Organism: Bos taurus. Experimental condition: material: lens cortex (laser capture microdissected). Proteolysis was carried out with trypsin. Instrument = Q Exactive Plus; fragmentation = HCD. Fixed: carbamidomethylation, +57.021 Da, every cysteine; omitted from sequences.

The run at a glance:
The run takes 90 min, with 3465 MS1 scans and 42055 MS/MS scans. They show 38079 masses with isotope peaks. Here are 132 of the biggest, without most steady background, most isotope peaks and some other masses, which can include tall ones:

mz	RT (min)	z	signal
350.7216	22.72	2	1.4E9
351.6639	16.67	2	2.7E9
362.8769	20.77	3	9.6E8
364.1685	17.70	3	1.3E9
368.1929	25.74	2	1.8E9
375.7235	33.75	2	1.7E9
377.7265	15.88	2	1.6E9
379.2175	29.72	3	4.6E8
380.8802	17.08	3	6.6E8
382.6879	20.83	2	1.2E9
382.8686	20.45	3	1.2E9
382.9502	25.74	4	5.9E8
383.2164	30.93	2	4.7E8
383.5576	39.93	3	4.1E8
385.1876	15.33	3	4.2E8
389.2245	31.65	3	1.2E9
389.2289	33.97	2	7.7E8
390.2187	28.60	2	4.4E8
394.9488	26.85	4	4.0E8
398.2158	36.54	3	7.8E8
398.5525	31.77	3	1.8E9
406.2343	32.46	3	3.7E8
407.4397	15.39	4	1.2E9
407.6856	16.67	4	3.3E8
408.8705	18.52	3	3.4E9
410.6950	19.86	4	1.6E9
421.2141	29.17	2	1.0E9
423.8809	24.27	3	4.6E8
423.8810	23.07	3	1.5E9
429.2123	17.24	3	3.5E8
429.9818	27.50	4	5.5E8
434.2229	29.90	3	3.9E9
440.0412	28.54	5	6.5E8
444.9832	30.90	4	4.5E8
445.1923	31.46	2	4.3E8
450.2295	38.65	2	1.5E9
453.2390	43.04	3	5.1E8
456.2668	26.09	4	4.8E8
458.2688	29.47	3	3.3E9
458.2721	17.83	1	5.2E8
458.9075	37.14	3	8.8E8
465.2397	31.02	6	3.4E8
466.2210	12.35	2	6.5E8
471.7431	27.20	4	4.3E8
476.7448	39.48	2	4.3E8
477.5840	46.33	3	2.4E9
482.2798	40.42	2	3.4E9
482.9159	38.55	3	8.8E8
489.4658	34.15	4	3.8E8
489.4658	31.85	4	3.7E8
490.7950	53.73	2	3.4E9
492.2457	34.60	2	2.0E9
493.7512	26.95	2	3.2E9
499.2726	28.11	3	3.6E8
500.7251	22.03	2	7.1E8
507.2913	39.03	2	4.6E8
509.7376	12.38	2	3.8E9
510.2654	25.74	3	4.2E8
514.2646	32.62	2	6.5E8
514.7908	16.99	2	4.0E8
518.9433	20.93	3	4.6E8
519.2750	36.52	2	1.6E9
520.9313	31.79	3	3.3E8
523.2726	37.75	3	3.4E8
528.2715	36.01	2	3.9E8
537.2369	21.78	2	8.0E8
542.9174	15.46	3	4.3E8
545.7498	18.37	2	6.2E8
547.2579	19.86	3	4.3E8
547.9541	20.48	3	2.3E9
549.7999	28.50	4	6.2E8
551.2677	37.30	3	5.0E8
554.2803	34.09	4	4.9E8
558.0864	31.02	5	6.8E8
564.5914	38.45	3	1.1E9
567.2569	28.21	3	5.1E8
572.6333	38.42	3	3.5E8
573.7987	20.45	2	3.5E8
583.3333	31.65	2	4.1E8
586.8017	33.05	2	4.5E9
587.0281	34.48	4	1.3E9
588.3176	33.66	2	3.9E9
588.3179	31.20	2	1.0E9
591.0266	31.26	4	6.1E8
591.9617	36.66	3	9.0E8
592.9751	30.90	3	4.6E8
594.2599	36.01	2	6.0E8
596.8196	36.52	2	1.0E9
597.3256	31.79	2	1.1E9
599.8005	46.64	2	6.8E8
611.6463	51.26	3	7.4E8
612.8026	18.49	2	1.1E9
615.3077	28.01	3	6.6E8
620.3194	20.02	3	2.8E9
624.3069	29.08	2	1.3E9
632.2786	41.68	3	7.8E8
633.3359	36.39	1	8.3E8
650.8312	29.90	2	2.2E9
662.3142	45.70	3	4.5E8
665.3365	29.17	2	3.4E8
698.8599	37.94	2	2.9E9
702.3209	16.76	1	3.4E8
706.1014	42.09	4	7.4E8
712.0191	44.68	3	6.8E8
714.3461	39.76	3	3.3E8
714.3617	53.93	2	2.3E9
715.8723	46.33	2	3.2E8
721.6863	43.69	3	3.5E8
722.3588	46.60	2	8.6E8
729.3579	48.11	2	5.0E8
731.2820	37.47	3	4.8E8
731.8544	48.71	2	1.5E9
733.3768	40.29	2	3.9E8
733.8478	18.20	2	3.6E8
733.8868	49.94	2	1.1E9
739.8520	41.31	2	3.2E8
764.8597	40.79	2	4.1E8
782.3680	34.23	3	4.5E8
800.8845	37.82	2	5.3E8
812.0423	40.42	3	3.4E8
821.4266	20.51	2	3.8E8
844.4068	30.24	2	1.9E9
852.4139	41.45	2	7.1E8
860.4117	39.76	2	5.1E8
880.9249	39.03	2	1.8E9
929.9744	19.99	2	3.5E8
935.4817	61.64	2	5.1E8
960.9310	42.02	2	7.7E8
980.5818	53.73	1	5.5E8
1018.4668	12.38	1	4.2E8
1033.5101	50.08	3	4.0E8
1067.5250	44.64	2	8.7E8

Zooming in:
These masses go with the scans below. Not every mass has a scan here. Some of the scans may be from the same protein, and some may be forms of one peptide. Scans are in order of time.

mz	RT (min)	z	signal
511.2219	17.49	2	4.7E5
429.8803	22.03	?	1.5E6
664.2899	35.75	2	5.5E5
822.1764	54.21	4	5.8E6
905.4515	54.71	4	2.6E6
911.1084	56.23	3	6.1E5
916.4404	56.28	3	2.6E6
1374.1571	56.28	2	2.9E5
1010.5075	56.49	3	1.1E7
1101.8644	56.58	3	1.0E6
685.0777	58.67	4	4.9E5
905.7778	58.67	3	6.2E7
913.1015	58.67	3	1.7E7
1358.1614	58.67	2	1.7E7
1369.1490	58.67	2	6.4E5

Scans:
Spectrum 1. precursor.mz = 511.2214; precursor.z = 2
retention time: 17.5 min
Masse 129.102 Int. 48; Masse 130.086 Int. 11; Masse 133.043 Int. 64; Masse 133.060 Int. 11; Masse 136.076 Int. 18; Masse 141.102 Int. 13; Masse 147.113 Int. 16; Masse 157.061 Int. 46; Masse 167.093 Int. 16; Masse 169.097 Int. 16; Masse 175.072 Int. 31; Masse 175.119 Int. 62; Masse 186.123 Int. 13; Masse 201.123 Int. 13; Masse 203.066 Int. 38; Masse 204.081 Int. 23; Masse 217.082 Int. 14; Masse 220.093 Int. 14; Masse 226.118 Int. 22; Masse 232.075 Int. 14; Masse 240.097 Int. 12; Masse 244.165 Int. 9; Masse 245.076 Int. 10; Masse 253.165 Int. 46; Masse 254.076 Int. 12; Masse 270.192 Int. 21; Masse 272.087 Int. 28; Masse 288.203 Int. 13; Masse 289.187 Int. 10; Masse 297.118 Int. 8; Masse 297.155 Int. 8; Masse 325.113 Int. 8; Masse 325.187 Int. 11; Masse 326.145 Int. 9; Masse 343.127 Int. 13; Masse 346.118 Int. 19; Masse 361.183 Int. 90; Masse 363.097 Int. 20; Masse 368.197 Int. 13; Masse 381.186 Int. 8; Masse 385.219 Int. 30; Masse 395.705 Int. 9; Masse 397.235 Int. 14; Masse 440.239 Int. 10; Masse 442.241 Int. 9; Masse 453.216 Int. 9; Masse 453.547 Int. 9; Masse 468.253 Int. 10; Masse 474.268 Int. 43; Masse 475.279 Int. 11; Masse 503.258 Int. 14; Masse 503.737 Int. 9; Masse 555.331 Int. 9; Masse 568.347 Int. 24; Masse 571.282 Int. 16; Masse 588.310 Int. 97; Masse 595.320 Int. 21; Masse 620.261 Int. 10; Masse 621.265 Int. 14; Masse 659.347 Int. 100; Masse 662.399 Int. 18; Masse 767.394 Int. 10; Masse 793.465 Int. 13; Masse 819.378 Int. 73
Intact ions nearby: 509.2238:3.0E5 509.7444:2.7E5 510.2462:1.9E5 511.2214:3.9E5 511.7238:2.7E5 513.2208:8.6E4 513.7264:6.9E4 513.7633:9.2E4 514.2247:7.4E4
Candidates, best first:
1. SDCANIGER (secure, 99%)
From: Beta-crystallin A2 (CRYBA2, P26444)
Fragment matches: Imm-C(cam) = 133.043; a2 = 175.072; y1 = 175.119; b2 = 203.066; internal CAN = 346.118; y3 = 361.183; b3 = 363.097; y4 = 474.268; y5-NH3 = 571.282; y5 = 588.310; y6 = 659.347; y7 = 819.378

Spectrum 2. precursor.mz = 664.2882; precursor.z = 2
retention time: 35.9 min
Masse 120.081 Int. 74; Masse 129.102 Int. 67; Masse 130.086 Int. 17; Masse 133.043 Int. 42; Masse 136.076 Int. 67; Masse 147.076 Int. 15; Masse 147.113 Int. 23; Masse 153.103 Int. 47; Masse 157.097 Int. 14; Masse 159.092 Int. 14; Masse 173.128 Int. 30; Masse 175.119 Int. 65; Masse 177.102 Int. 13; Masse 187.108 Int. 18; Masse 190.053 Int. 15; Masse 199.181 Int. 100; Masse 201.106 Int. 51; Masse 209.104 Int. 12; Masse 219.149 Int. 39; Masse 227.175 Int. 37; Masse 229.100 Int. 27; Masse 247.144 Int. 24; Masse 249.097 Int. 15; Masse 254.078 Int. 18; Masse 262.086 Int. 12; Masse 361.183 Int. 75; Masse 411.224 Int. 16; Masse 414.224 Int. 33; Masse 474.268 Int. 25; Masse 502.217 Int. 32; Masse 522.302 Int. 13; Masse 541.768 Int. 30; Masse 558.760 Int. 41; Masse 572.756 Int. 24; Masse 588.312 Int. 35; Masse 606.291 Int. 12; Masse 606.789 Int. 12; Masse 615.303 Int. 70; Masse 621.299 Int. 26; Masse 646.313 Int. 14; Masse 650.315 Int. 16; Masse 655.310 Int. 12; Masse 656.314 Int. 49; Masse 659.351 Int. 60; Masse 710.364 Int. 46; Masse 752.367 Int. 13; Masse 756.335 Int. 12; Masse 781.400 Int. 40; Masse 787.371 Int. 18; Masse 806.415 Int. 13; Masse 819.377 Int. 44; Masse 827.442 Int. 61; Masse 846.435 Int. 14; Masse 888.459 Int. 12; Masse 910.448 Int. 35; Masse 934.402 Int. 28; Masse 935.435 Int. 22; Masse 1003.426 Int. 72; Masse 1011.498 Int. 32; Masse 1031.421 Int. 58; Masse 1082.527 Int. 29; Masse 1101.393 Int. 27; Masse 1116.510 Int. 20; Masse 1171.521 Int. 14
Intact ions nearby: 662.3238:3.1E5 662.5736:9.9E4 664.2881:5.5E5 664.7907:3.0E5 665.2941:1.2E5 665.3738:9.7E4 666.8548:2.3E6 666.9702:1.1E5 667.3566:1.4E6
Compared with scan 1, the neutral mass is about 306.13 Da heavier. Recurring here: that scan's y1, y3, y4, y5, y6 and y7.
Candidates, best first:
1. LLS[+79.9663]DCANIGER (secure, 99%)
From: Beta-crystallin A2 (CRYBA2, P26444)
Fragment matches: Imm-C(cam) = 133.043; y1 = 175.119; a2 = 199.181; b2 = 227.175; y3 = 361.183; b4-H3PO4 = 411.224; y4 = 474.268; y9-H3PO4 2+ = 502.217; y10-H3PO4 2+ = 558.760; y5 = 588.312; precursor-H3PO4 2+ = 615.303; y6 = 659.351; b7-H3PO4 = 756.335; y7 = 819.377; y8 = 934.402; y9-H3PO4 = 1003.426; y9 = 1101.393; y10-H3PO4 = 1116.510

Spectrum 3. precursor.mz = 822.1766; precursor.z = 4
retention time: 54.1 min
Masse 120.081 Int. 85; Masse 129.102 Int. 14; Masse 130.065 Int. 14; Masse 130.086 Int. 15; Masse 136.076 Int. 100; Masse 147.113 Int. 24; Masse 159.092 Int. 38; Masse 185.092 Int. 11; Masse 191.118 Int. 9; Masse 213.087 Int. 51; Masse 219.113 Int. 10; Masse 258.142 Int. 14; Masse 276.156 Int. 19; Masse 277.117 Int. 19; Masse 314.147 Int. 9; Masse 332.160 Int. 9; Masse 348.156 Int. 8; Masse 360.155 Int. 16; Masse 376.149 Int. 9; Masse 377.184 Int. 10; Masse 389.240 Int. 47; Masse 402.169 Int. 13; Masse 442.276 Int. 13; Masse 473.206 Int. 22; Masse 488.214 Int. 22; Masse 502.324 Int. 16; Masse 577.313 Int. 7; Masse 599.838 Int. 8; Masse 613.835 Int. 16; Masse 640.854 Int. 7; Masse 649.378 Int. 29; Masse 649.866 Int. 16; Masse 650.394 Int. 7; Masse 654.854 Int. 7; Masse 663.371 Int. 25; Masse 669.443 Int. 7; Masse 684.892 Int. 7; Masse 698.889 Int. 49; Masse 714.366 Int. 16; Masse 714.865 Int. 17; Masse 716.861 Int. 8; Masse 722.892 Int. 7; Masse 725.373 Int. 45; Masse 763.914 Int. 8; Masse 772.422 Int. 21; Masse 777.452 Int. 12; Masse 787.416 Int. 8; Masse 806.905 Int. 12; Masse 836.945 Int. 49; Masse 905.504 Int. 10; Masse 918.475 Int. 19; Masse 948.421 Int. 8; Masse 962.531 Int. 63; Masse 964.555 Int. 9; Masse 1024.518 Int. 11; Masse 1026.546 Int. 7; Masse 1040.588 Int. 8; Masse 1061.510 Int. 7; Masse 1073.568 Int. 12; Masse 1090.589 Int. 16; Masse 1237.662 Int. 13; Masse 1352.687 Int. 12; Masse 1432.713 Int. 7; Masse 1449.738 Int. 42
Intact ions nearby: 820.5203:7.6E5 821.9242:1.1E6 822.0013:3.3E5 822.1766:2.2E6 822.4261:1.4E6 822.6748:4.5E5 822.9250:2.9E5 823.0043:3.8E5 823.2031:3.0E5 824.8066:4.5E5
Candidates, best first:
1. VRSVKVENGAWVAFEYPDFQGQQFILEK as its M+1 isotope (secure, 99%)
From: Beta-crystallin A2 (CRYBA2, P26444)
Fragment matches: b2-NH3 2+ = 120.081; y1-H2O = 129.102; y1-NH3 = 130.086; Imm-Y = 136.076; y1 = 147.113; Imm-W = 159.092; internal PD-CO = 185.092; internal AF-CO = 191.118; internal PD = 213.087; internal AF = 219.113; y2-H2O = 258.142; y2 = 276.156; internal FE = 277.117; internal QGQ = 314.147; internal AFE = 348.156; internal PDF = 360.155; internal YPD = 376.149; y3 = 389.240; b4 = 442.276; internal PDFQ = 488.214; y4 = 502.324; b11 2+ = 613.835; b12-NH3 2+ = 654.854; b12 2+ = 663.371; b6 = 669.443; b13 2+ = 698.889; y12-NH3 2+ = 716.861; y12 2+ = 725.373; b14-NH3 2+ = 763.914; b14 2+ = 772.422; y6 = 777.452; y13 2+ = 806.905; b15 2+ = 836.945; y7 = 905.504; b16 2+ = 918.475; y8 = 962.531; b18 2+ = 1024.518; b10 = 1040.588; y9-NH3 = 1073.568; y9 = 1090.589; y10 = 1237.662; y11 = 1352.687; y12-NH3 = 1432.713; y12 = 1449.738

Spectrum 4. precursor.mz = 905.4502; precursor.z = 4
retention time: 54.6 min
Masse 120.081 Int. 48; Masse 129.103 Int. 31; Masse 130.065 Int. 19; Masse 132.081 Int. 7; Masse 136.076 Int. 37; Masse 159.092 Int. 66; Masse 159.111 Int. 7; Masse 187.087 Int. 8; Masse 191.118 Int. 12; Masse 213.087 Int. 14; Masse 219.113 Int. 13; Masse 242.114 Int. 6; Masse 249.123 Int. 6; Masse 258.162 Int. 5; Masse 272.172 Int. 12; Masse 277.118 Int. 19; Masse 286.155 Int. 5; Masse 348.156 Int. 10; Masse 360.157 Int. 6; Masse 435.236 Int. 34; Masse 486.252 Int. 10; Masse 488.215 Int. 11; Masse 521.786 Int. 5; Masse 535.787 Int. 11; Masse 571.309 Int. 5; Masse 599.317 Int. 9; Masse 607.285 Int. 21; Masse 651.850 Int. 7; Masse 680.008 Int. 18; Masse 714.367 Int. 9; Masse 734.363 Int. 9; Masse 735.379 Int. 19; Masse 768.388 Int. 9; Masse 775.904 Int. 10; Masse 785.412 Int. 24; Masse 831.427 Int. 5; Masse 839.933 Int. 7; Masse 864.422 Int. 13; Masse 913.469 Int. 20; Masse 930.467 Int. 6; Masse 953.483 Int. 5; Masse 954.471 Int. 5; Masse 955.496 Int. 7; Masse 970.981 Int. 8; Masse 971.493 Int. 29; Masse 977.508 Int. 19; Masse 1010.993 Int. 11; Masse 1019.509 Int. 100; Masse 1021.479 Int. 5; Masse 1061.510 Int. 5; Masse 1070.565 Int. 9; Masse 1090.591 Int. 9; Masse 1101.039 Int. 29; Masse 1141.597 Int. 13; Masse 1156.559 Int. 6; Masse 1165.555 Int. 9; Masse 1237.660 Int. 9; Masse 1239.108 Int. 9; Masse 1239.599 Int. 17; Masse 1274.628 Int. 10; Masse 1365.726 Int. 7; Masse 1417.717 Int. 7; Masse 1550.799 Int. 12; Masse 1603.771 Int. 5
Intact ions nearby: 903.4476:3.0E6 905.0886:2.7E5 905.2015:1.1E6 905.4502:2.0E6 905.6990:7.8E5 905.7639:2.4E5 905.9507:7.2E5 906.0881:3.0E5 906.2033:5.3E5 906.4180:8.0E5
Candidates, best first:
1. SVKVENGAWVAFEYPDFQGQQFILEKGDYPR as its M+1 isotope (secure, 99%)
From: Beta-crystallin A2 (CRYBA2, P26444)
Fragment matches: Imm-F = 120.081; Imm-Y = 136.076; Imm-W = 159.092; a2 = 159.111; internal AF-CO = 191.118; internal PD = 213.087; internal AF = 219.113; internal FE-CO = 249.123; internal WV-CO = 258.162; y2 = 272.172; internal FE = 277.118; internal WV = 286.155; internal AFE = 348.156; internal PDF = 360.157; y3 = 435.236; b9 2+ = 486.252; internal PDFQ = 488.215; b10 2+ = 535.787; b11 2+ = 571.309; y5 = 607.285; y17 3+ = 680.008; y18 3+ = 734.363; y6 = 735.379; b8-NH3 = 768.388; y13 2+ = 775.904; b8 = 785.412; y14-NH3 2+ = 831.427; y14 2+ = 839.933; y7 = 864.422; y15 2+ = 913.469; b9-H2O = 953.483; b9-NH3 = 954.471; y16 2+ = 970.981; b9 = 971.493; y8 = 977.508; y17-NH3 2+ = 1010.993; y17 2+ = 1019.509; b10 = 1070.565; y9 = 1090.591; y18 2+ = 1101.039; b11 = 1141.597; y19-H2O 2+ = 1156.559; y19 2+ = 1165.555; y10 = 1237.660; y11 = 1365.726; b13 = 1417.717; y13 = 1550.799

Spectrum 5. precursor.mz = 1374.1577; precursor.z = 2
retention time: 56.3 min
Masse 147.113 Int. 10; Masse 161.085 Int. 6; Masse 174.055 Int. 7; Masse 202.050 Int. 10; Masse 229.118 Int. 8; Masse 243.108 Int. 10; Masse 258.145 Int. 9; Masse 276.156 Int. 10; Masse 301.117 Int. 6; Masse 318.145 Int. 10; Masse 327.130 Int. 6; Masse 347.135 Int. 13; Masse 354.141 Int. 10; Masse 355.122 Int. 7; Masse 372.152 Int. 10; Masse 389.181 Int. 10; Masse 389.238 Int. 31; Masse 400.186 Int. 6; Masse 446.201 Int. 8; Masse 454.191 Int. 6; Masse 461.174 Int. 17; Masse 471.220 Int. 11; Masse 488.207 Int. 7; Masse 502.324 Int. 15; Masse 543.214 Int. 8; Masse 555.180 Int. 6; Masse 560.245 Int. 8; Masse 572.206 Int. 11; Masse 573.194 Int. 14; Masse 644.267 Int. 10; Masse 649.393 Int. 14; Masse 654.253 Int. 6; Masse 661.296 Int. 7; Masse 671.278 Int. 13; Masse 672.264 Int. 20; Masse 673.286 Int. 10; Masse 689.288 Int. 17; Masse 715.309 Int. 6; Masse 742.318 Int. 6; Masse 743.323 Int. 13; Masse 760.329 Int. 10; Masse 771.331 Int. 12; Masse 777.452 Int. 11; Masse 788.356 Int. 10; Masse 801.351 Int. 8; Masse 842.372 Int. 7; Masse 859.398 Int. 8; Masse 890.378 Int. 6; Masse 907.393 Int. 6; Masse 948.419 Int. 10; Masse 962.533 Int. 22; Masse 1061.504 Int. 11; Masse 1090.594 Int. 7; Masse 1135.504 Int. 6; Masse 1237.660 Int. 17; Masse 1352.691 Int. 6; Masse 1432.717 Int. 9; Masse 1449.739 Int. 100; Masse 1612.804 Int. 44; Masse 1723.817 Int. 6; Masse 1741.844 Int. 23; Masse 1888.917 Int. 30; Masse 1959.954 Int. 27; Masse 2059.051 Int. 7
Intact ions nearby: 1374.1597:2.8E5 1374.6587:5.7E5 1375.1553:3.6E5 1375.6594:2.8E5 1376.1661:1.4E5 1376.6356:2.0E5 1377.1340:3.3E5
Candidates, best first:
1. VENGAW[+31.9898]VAFEYPDFQGQQFILEK (probable, 90%)
From: Beta-crystallin A2 (CRYBA2, P26444)
Fragment matches: y1 = 147.113; b2 = 229.118; internal NGA = 243.108; y2-H2O = 258.145; y2 = 276.156; internal ENG = 301.117; internal W[+31.9898]V = 318.145; internal GAW[+31.9898] = 347.135; internal ENGA = 372.152; internal AW[+31.9898]V = 389.181; y3 = 389.238; b4 = 400.186; internal GAW[+31.9898]V = 446.201; b5-NH3 = 454.191; b5 = 471.220; y4 = 502.324; y5 = 649.393; a6 = 661.296; b6-H2O = 671.278; b6-NH3 = 672.264; b6 = 689.288; b7-NH3 = 771.331; y6 = 777.452; b7 = 788.356; b8-NH3 = 842.372; b8 = 859.398; y8 = 962.533; y9 = 1090.594; b10 = 1135.504; y10 = 1237.660; y11 = 1352.691; y12-NH3 = 1432.717; y12 = 1449.739; y13 = 1612.804; y14 = 1741.844; y15 = 1888.917; y16 = 1959.954

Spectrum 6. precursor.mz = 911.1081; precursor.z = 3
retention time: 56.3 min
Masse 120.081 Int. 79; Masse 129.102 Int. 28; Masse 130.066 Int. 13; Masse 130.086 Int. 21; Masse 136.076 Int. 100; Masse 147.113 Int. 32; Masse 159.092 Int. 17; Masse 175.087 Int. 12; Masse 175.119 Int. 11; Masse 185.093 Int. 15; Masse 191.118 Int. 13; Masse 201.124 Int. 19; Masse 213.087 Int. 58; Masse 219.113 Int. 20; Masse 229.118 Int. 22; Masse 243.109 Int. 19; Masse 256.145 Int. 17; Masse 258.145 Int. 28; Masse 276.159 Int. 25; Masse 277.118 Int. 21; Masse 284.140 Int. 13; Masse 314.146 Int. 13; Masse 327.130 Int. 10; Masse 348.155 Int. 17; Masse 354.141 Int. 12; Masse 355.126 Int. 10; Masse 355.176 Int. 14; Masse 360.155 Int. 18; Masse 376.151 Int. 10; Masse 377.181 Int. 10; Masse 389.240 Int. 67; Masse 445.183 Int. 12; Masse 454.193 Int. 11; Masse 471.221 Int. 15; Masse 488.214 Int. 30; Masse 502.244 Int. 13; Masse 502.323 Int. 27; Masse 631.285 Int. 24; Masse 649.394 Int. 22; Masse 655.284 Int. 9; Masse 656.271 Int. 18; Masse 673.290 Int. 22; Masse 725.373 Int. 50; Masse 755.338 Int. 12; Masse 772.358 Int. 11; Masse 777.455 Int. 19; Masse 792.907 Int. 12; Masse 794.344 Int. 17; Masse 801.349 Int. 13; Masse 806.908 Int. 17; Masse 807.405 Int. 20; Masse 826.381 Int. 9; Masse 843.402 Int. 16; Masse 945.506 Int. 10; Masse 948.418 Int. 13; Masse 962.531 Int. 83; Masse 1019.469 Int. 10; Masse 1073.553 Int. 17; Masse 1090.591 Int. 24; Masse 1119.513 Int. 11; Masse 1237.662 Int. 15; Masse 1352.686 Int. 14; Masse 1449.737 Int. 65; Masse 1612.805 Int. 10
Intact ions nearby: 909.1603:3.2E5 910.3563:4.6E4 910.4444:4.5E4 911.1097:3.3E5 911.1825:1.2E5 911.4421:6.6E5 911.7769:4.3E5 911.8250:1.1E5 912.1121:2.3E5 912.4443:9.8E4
Relative to scan 5, this peptide measures about 16.00 Da lighter. Recurring here: that scan's y5, y6, y8, y9, y10, y11, y12 and y13. Shifted by that mass: scan 5's b6 to 673.290, b7 to 772.358, b8 to 843.402, b10 to 1119.513.
Candidates, best first:
1. VENGAW[+15.9949]VAFEYPDFQGQQFILEK (probable, 90%)
From: Beta-crystallin A2 (CRYBA2, P26444)
Fragment matches: Imm-F = 120.081; y1-H2O = 129.102; y2-NH3 2+ = 130.066; y1-NH3 = 130.086; Imm-Y = 136.076; y1 = 147.113; Imm-W = 159.092; internal PD-CO = 185.093; internal AF-CO = 191.118; a2 = 201.124; internal PD = 213.087; internal AF = 219.113; b2 = 229.118; internal NGA = 243.109; y2-H2O = 258.145; y2 = 276.159; internal FE = 277.118; internal QGQ = 314.146; internal AFE = 348.155; internal PDF = 360.155; internal YPD = 376.151; y3 = 389.240; internal NGAW[+15.9949] = 445.183; b5-NH3 = 454.193; b5 = 471.221; internal PDFQ = 488.214; y4 = 502.323; y5 = 649.394; b6-H2O = 655.284; b6-NH3 = 656.271; b6 = 673.290; y12 2+ = 725.373; b7-NH3 = 755.338; b7 = 772.358; y6 = 777.455; y13 2+ = 806.908; y13 2+ isotope = 807.405; b8-NH3 = 826.381; b8 = 843.402; y8-NH3 = 945.506; y8 = 962.531; y9-NH3 = 1073.553; y9 = 1090.591; b10 = 1119.513; y10 = 1237.662; y11 = 1352.686; y12 = 1449.737; y13 = 1612.805

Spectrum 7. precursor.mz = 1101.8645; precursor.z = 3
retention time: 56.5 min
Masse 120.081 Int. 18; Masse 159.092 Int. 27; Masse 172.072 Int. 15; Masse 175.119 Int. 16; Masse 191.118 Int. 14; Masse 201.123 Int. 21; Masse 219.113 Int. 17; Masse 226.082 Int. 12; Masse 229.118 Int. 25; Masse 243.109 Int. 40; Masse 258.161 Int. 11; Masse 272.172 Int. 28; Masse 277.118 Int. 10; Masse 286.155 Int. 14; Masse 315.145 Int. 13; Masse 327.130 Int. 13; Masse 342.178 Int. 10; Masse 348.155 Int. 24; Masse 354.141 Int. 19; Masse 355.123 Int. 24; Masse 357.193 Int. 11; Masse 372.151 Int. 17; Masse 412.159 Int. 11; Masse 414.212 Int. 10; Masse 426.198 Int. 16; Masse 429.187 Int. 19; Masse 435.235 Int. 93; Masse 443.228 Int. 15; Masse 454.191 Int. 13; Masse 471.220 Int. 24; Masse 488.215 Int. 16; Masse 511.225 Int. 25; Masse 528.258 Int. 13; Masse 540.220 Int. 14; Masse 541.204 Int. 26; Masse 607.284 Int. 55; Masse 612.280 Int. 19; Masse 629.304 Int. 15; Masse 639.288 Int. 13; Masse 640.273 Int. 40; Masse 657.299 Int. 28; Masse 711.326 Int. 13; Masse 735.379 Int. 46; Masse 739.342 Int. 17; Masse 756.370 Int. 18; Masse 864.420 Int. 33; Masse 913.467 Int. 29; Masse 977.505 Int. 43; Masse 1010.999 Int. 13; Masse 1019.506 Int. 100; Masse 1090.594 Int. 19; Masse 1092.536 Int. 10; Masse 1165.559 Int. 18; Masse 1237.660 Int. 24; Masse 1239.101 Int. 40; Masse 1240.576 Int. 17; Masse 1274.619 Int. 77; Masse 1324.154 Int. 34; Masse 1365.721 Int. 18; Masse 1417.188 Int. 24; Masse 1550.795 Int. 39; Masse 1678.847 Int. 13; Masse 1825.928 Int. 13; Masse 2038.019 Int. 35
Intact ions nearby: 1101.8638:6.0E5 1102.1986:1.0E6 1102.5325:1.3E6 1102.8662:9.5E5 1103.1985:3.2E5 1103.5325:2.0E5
Candidates, best first:
1. VENGAWVAFEYPDFQGQQFILEKGDYPR (secure, 99%)
From: Beta-crystallin A2 (CRYBA2, P26444)
Fragment matches: Imm-F = 120.081; Imm-W = 159.092; internal NG = 172.072; y1 = 175.119; internal AF-CO = 191.118; a2 = 201.123; internal AF = 219.113; b2 = 229.118; internal NGA = 243.109; internal WV-CO = 258.161; y2 = 272.172; internal FE = 277.118; internal WV = 286.155; internal GAW = 315.145; internal AFE = 348.155; internal AWV = 357.193; internal ENGA = 372.151; internal GAWV = 414.212; internal NGAW = 429.187; y3 = 435.235; a5 = 443.228; b5-NH3 = 454.191; b5 = 471.220; internal PDFQ = 488.215; y5 = 607.284; a6 = 629.304; b6-H2O = 639.288; b6-NH3 = 640.273; b6 = 657.299; y6 = 735.379; b7-NH3 = 739.342; b7 = 756.370; y7 = 864.420; y15 2+ = 913.467; y8 = 977.505; y17-NH3 2+ = 1010.999; y17 2+ = 1019.506; y9 = 1090.594; y19 2+ = 1165.559; y10 = 1237.660; y20 2+ = 1239.101; y21 2+ = 1274.619; y22 2+ = 1324.154; y11 = 1365.721; y23 2+ = 1417.188; y13 = 1550.795; y14 = 1678.847; y15 = 1825.928; y17 = 2038.019

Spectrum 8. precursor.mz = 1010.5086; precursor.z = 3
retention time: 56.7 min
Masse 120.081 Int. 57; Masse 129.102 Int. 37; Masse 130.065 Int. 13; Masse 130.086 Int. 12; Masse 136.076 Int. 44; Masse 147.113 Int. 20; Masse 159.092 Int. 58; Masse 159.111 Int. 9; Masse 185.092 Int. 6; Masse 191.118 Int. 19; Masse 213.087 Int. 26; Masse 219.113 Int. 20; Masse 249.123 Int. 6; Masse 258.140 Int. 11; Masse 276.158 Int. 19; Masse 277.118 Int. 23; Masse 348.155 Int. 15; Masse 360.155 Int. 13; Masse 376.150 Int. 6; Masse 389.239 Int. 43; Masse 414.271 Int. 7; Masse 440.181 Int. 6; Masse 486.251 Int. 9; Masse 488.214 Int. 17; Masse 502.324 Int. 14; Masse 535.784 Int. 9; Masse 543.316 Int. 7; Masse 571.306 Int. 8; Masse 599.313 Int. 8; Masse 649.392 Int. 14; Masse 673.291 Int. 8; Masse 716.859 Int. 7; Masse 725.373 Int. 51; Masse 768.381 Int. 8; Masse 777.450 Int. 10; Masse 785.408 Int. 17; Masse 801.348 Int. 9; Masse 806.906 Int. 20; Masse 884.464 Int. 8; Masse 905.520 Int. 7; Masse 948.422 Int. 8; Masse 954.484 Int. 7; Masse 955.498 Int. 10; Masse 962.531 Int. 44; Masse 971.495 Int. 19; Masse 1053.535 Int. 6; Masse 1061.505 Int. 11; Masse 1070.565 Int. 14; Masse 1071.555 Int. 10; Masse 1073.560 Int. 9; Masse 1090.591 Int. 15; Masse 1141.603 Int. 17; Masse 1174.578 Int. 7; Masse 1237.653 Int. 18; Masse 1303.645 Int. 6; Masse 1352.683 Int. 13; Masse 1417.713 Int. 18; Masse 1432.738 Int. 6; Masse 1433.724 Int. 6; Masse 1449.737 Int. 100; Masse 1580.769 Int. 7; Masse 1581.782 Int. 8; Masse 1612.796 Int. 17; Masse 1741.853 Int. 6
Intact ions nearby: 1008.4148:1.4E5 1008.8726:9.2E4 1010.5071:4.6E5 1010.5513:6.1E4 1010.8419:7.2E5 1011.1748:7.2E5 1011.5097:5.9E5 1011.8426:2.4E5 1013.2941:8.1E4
Compared with scan 5, this peptide measures about 282.20 Da heavier. Shared peaks include scan 5's y6, y8, y9, y10, y11, y12, y13 and y14. Shifted by that mass: scan 5's b6 to 971.495 (b9 here), b7 to 1070.565 (b10 here), b8 to 1141.603 (b11 here), b10 to 1417.713 (b13 here).
Candidates, best first:
1. SVKVENGAWVAFEYPDFQGQQFILEK (secure, 99%)
From: Beta-crystallin A2 (CRYBA2, P26444)
Fragment matches: Imm-F = 120.081; y1-H2O = 129.102; y1-NH3 = 130.086; Imm-Y = 136.076; y1 = 147.113; Imm-W = 159.092; a2 = 159.111; internal PD-CO = 185.092; internal AF-CO = 191.118; internal PD = 213.087; internal AF = 219.113; internal FE-CO = 249.123; y2 = 276.158; internal FE = 277.118; internal AFE = 348.155; internal PDF = 360.155; internal YPD = 376.150; y3 = 389.239; b4 = 414.271; internal FEY = 440.181; b9 2+ = 486.251; internal PDFQ = 488.214; y4 = 502.324; b10 2+ = 535.784; b5 = 543.316; b11 2+ = 571.306; y5 = 649.392; internal PDFQGQ = 673.291; y12-NH3 2+ = 716.859; y12 2+ = 725.373; b8-NH3 = 768.381; y6 = 777.450; b8 = 785.408; y13 2+ = 806.906; y8 = 962.531; b9 = 971.495; b10-NH3 = 1053.535; b10 = 1070.565; y9-NH3 = 1073.560; y9 = 1090.591; b11 = 1141.603; y10 = 1237.653; y11 = 1352.683; b13 = 1417.713; y12 = 1449.737; b14 = 1580.769; b14 isotope = 1581.782; y13 = 1612.796; y14 = 1741.853

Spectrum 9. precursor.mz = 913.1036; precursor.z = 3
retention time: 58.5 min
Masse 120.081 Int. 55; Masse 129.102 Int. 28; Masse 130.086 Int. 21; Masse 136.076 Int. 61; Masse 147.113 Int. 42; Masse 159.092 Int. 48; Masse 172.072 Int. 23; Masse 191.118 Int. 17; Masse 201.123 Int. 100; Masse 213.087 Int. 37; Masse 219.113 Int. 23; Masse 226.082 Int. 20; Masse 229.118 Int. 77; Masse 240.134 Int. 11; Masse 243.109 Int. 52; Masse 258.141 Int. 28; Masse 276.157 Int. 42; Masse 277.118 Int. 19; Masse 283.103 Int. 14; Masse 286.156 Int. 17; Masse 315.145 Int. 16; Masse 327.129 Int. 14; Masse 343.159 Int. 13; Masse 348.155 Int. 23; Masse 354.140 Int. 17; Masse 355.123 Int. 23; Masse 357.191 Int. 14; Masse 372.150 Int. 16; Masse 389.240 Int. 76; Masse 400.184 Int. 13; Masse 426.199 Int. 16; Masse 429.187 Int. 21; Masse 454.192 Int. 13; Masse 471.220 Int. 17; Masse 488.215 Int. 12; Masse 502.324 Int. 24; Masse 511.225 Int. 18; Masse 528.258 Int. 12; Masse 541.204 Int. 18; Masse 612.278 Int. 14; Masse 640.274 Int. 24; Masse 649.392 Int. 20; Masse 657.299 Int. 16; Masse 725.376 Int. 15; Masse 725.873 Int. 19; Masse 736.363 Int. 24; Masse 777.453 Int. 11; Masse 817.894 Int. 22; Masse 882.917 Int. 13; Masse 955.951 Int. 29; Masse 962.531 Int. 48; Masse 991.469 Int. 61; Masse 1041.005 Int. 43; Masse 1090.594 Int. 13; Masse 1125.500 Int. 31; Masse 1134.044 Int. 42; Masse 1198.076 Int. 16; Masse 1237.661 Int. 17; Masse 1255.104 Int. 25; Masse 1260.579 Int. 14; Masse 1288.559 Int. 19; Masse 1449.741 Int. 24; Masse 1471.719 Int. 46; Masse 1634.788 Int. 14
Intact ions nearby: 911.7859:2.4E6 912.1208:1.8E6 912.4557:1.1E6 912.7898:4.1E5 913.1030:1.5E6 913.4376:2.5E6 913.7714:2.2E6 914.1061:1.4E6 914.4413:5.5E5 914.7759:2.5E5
Compared with scan 6, this peptide measures about 5.99 Da heavier. Recurring here: scan 6's y4, y5, y6, y8, y9, y10, y12 and y12 2+. Moved by the same mass: that scan's b10 to 1125.500.
Candidates, best first:
1. VENGAWVAFEYPDFQGQQFILEK + a sodium ion in place of a proton (+21.982 Da) (site open) (probable, 90%)
From: Beta-crystallin A2 (CRYBA2, P26444)
Fragment matches: Imm-F = 120.081; y1-H2O = 129.102; y1-NH3 = 130.086; Imm-Y = 136.076; y1 = 147.113; Imm-W = 159.092; internal NG = 172.072; internal AF-CO = 191.118; a2 = 201.123; internal PD = 213.087; internal AF = 219.113; b2 = 229.118; internal NGA = 243.109; y2 = 276.157; internal WV = 286.156; internal GAW = 315.145; b3 = 343.159; internal AWV = 357.191; internal ENGA = 372.150; y3 = 389.240; b4 = 400.184; internal NGAW = 429.187; b5-NH3 = 454.192; b5 = 471.220; internal PDFQ = 488.215; y4 = 502.324; b6-NH3 = 640.274; y5 = 649.392; b6 = 657.299; y12 2+ = 725.376; y12 2+ isotope = 725.873; y6 = 777.453; y15 2+ = 955.951; y8 = 962.531; y16 2+ = 991.469; y17 2+ = 1041.005; y9 = 1090.594; b10 = 1125.500; y18 2+ = 1134.044; y20 2+ = 1198.076; y10 = 1237.661; y21 2+ = 1255.104; b11 = 1288.559; y12 = 1449.741

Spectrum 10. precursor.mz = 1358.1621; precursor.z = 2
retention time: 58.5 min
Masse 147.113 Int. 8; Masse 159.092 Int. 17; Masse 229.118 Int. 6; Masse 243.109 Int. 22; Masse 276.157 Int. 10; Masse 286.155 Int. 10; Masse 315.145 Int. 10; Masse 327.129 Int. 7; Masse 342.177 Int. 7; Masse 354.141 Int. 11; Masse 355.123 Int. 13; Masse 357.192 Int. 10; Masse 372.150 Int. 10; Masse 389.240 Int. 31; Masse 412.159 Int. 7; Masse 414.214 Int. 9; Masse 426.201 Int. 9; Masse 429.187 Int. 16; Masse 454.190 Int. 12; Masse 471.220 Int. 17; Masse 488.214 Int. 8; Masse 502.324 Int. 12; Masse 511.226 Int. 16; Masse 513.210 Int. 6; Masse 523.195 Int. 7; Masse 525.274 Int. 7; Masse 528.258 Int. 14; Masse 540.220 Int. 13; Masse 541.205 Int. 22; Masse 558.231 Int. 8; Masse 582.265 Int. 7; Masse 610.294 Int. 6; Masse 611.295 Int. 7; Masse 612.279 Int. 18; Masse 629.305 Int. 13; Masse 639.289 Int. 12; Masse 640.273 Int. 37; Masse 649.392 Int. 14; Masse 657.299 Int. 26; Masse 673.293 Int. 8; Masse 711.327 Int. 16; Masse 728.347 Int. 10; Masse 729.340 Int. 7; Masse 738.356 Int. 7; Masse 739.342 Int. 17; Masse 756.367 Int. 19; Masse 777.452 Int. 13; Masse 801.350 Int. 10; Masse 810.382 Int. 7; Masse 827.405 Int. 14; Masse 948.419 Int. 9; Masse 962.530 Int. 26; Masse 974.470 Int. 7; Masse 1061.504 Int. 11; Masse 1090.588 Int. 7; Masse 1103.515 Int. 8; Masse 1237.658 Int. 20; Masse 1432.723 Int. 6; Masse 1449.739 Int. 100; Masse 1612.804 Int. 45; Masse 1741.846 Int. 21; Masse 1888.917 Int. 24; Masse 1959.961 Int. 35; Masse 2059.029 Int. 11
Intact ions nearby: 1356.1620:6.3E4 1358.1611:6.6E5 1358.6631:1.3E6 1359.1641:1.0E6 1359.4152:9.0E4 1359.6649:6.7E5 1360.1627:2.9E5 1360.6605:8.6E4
Against scan 6, the neutral mass is about 15.99 Da lighter. The peaks in common include that scan's y4, y5, y6, y8, y9, y10, y12 and y13. Moved by the same mass: that scan's b6 to 657.299, b7 to 756.367, b8 to 827.405, b10 to 1103.515.
Candidates, best first:
1. VENGAWVAFEYPDFQGQQFILEK (secure, 99%)
From: Beta-crystallin A2 (CRYBA2, P26444)
Fragment matches: y1 = 147.113; Imm-W = 159.092; b2 = 229.118; internal NGA = 243.109; y2 = 276.157; internal WV = 286.155; internal GAW = 315.145; internal AWV = 357.192; internal ENGA = 372.150; y3 = 389.240; internal GAWV = 414.214; internal NGAW = 429.187; b5-NH3 = 454.190; b5 = 471.220; internal PDFQ = 488.214; y4 = 502.324; a6 = 629.305; b6-H2O = 639.289; b6-NH3 = 640.273; y5 = 649.392; b6 = 657.299; internal PDFQGQ = 673.293; b7-H2O = 738.356; b7-NH3 = 739.342; b7 = 756.367; y6 = 777.452; b8-NH3 = 810.382; b8 = 827.405; y8 = 962.530; b9 = 974.470; y9 = 1090.588; b10 = 1103.515; y10 = 1237.658; y12-NH3 = 1432.723; y12 = 1449.739; y13 = 1612.804; y14 = 1741.846; y15 = 1888.917; y16 = 1959.961; y17 = 2059.029

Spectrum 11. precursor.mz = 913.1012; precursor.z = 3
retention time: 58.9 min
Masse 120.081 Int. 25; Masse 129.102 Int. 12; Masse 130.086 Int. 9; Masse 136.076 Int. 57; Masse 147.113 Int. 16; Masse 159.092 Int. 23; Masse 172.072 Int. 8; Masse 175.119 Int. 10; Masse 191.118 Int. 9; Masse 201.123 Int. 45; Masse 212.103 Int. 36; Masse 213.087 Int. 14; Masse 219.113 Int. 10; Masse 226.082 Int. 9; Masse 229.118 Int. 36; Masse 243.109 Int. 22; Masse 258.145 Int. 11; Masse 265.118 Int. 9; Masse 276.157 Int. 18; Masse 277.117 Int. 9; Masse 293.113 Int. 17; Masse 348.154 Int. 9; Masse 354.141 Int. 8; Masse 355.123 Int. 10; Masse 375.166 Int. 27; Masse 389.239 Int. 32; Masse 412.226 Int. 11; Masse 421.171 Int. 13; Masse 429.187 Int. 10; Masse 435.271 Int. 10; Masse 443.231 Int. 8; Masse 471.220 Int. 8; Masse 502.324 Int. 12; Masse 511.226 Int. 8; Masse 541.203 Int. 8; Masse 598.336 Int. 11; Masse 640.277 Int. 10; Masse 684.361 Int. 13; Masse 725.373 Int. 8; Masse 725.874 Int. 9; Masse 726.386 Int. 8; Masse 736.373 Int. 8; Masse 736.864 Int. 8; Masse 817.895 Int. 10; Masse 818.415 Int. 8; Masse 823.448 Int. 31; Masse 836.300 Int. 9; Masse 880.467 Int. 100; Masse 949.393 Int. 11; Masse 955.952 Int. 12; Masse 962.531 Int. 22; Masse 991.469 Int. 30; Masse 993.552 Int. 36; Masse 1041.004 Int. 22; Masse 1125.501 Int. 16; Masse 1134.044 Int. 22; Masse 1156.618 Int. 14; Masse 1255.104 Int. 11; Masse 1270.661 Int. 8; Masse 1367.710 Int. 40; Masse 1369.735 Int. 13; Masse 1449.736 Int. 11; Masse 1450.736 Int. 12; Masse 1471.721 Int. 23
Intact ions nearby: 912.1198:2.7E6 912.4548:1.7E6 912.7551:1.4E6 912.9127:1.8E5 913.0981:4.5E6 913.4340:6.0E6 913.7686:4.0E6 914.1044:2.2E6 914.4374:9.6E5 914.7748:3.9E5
Same precursor as scan 9 and at about the same time. Recurring here: that scan's y8, y12, y12 2+, y15 2+, y16 2+, y17 2+, y18 2+ and y21 2+.
Candidates, best first:
1. VENGAWVAFEYPDFQGQQFILEK plus a sodium ion in place of a proton (+21.982 Da), site not determined (probable, 90%)
From: Beta-crystallin A2 (CRYBA2, P26444)
Fragment matches: Imm-F = 120.081; y1-H2O = 129.102; y1-NH3 = 130.086; Imm-Y = 136.076; y1 = 147.113; Imm-W = 159.092; internal NG = 172.072; internal AF-CO = 191.118; a2 = 201.123; internal PD = 213.087; internal AF = 219.113; b2 = 229.118; internal NGA = 243.109; y2-H2O = 258.145; y2 = 276.157; y3 = 389.239; internal NGAW = 429.187; b5 = 471.220; y4 = 502.324; b6-NH3 = 640.277; y12 2+ = 725.373; y12 2+ isotope = 725.874; y15 2+ = 955.952; y8 = 962.531; y16 2+ = 991.469; y17 2+ = 1041.004; b10 = 1125.501; y18 2+ = 1134.044; y21 2+ = 1255.104; y12 = 1449.736; y12 isotope = 1450.736

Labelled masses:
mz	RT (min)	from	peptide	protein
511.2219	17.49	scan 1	SDCANIGER	CRYBA2
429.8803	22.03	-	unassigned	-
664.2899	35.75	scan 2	LLS[+79.9663]DCANIGER	CRYBA2
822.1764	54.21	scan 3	VRSVKVENGAWVAFEYPDFQGQQFILEK as its M+1 isotope	CRYBA2
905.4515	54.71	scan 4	SVKVENGAWVAFEYPDFQGQQFILEKGDYPR as its M+1 isotope	CRYBA2
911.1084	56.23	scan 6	VENGAW[+15.9949]VAFEYPDFQGQQFILEK	CRYBA2
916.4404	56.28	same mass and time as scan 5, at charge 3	VENGAW[+31.9898]VAFEYPDFQGQQFILEK	CRYBA2
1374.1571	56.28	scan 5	VENGAW[+31.9898]VAFEYPDFQGQQFILEK	CRYBA2
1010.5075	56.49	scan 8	SVKVENGAWVAFEYPDFQGQQFILEK	CRYBA2
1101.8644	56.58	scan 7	VENGAWVAFEYPDFQGQQFILEKGDYPR	CRYBA2
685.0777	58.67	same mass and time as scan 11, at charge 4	VENGAWVAFEYPDFQGQQFILEK plus a sodium ion in place of a proton (+21.982 Da), site not determined	CRYBA2
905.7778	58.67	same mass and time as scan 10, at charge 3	VENGAWVAFEYPDFQGQQFILEK	CRYBA2
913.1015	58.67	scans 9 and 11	VENGAWVAFEYPDFQGQQFILEK and a sodium ion in place of a proton (+21.982 Da), position not fixed by the fragments	CRYBA2
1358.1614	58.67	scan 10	VENGAWVAFEYPDFQGQQFILEK	CRYBA2
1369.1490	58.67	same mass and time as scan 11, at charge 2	VENGAWVAFEYPDFQGQQFILEK with a sodium ion in place of a proton (+21.982 Da) (unlocalised)	CRYBA2

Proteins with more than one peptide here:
- Scans 1, 2, 3, 4, 5, 6, 7, 8, 9, 10 and 11: 7 peptides of Beta-crystallin A2 (CRYBA2, P26444). These scans cover residues 29-39 and 45-77 of its 197 residues.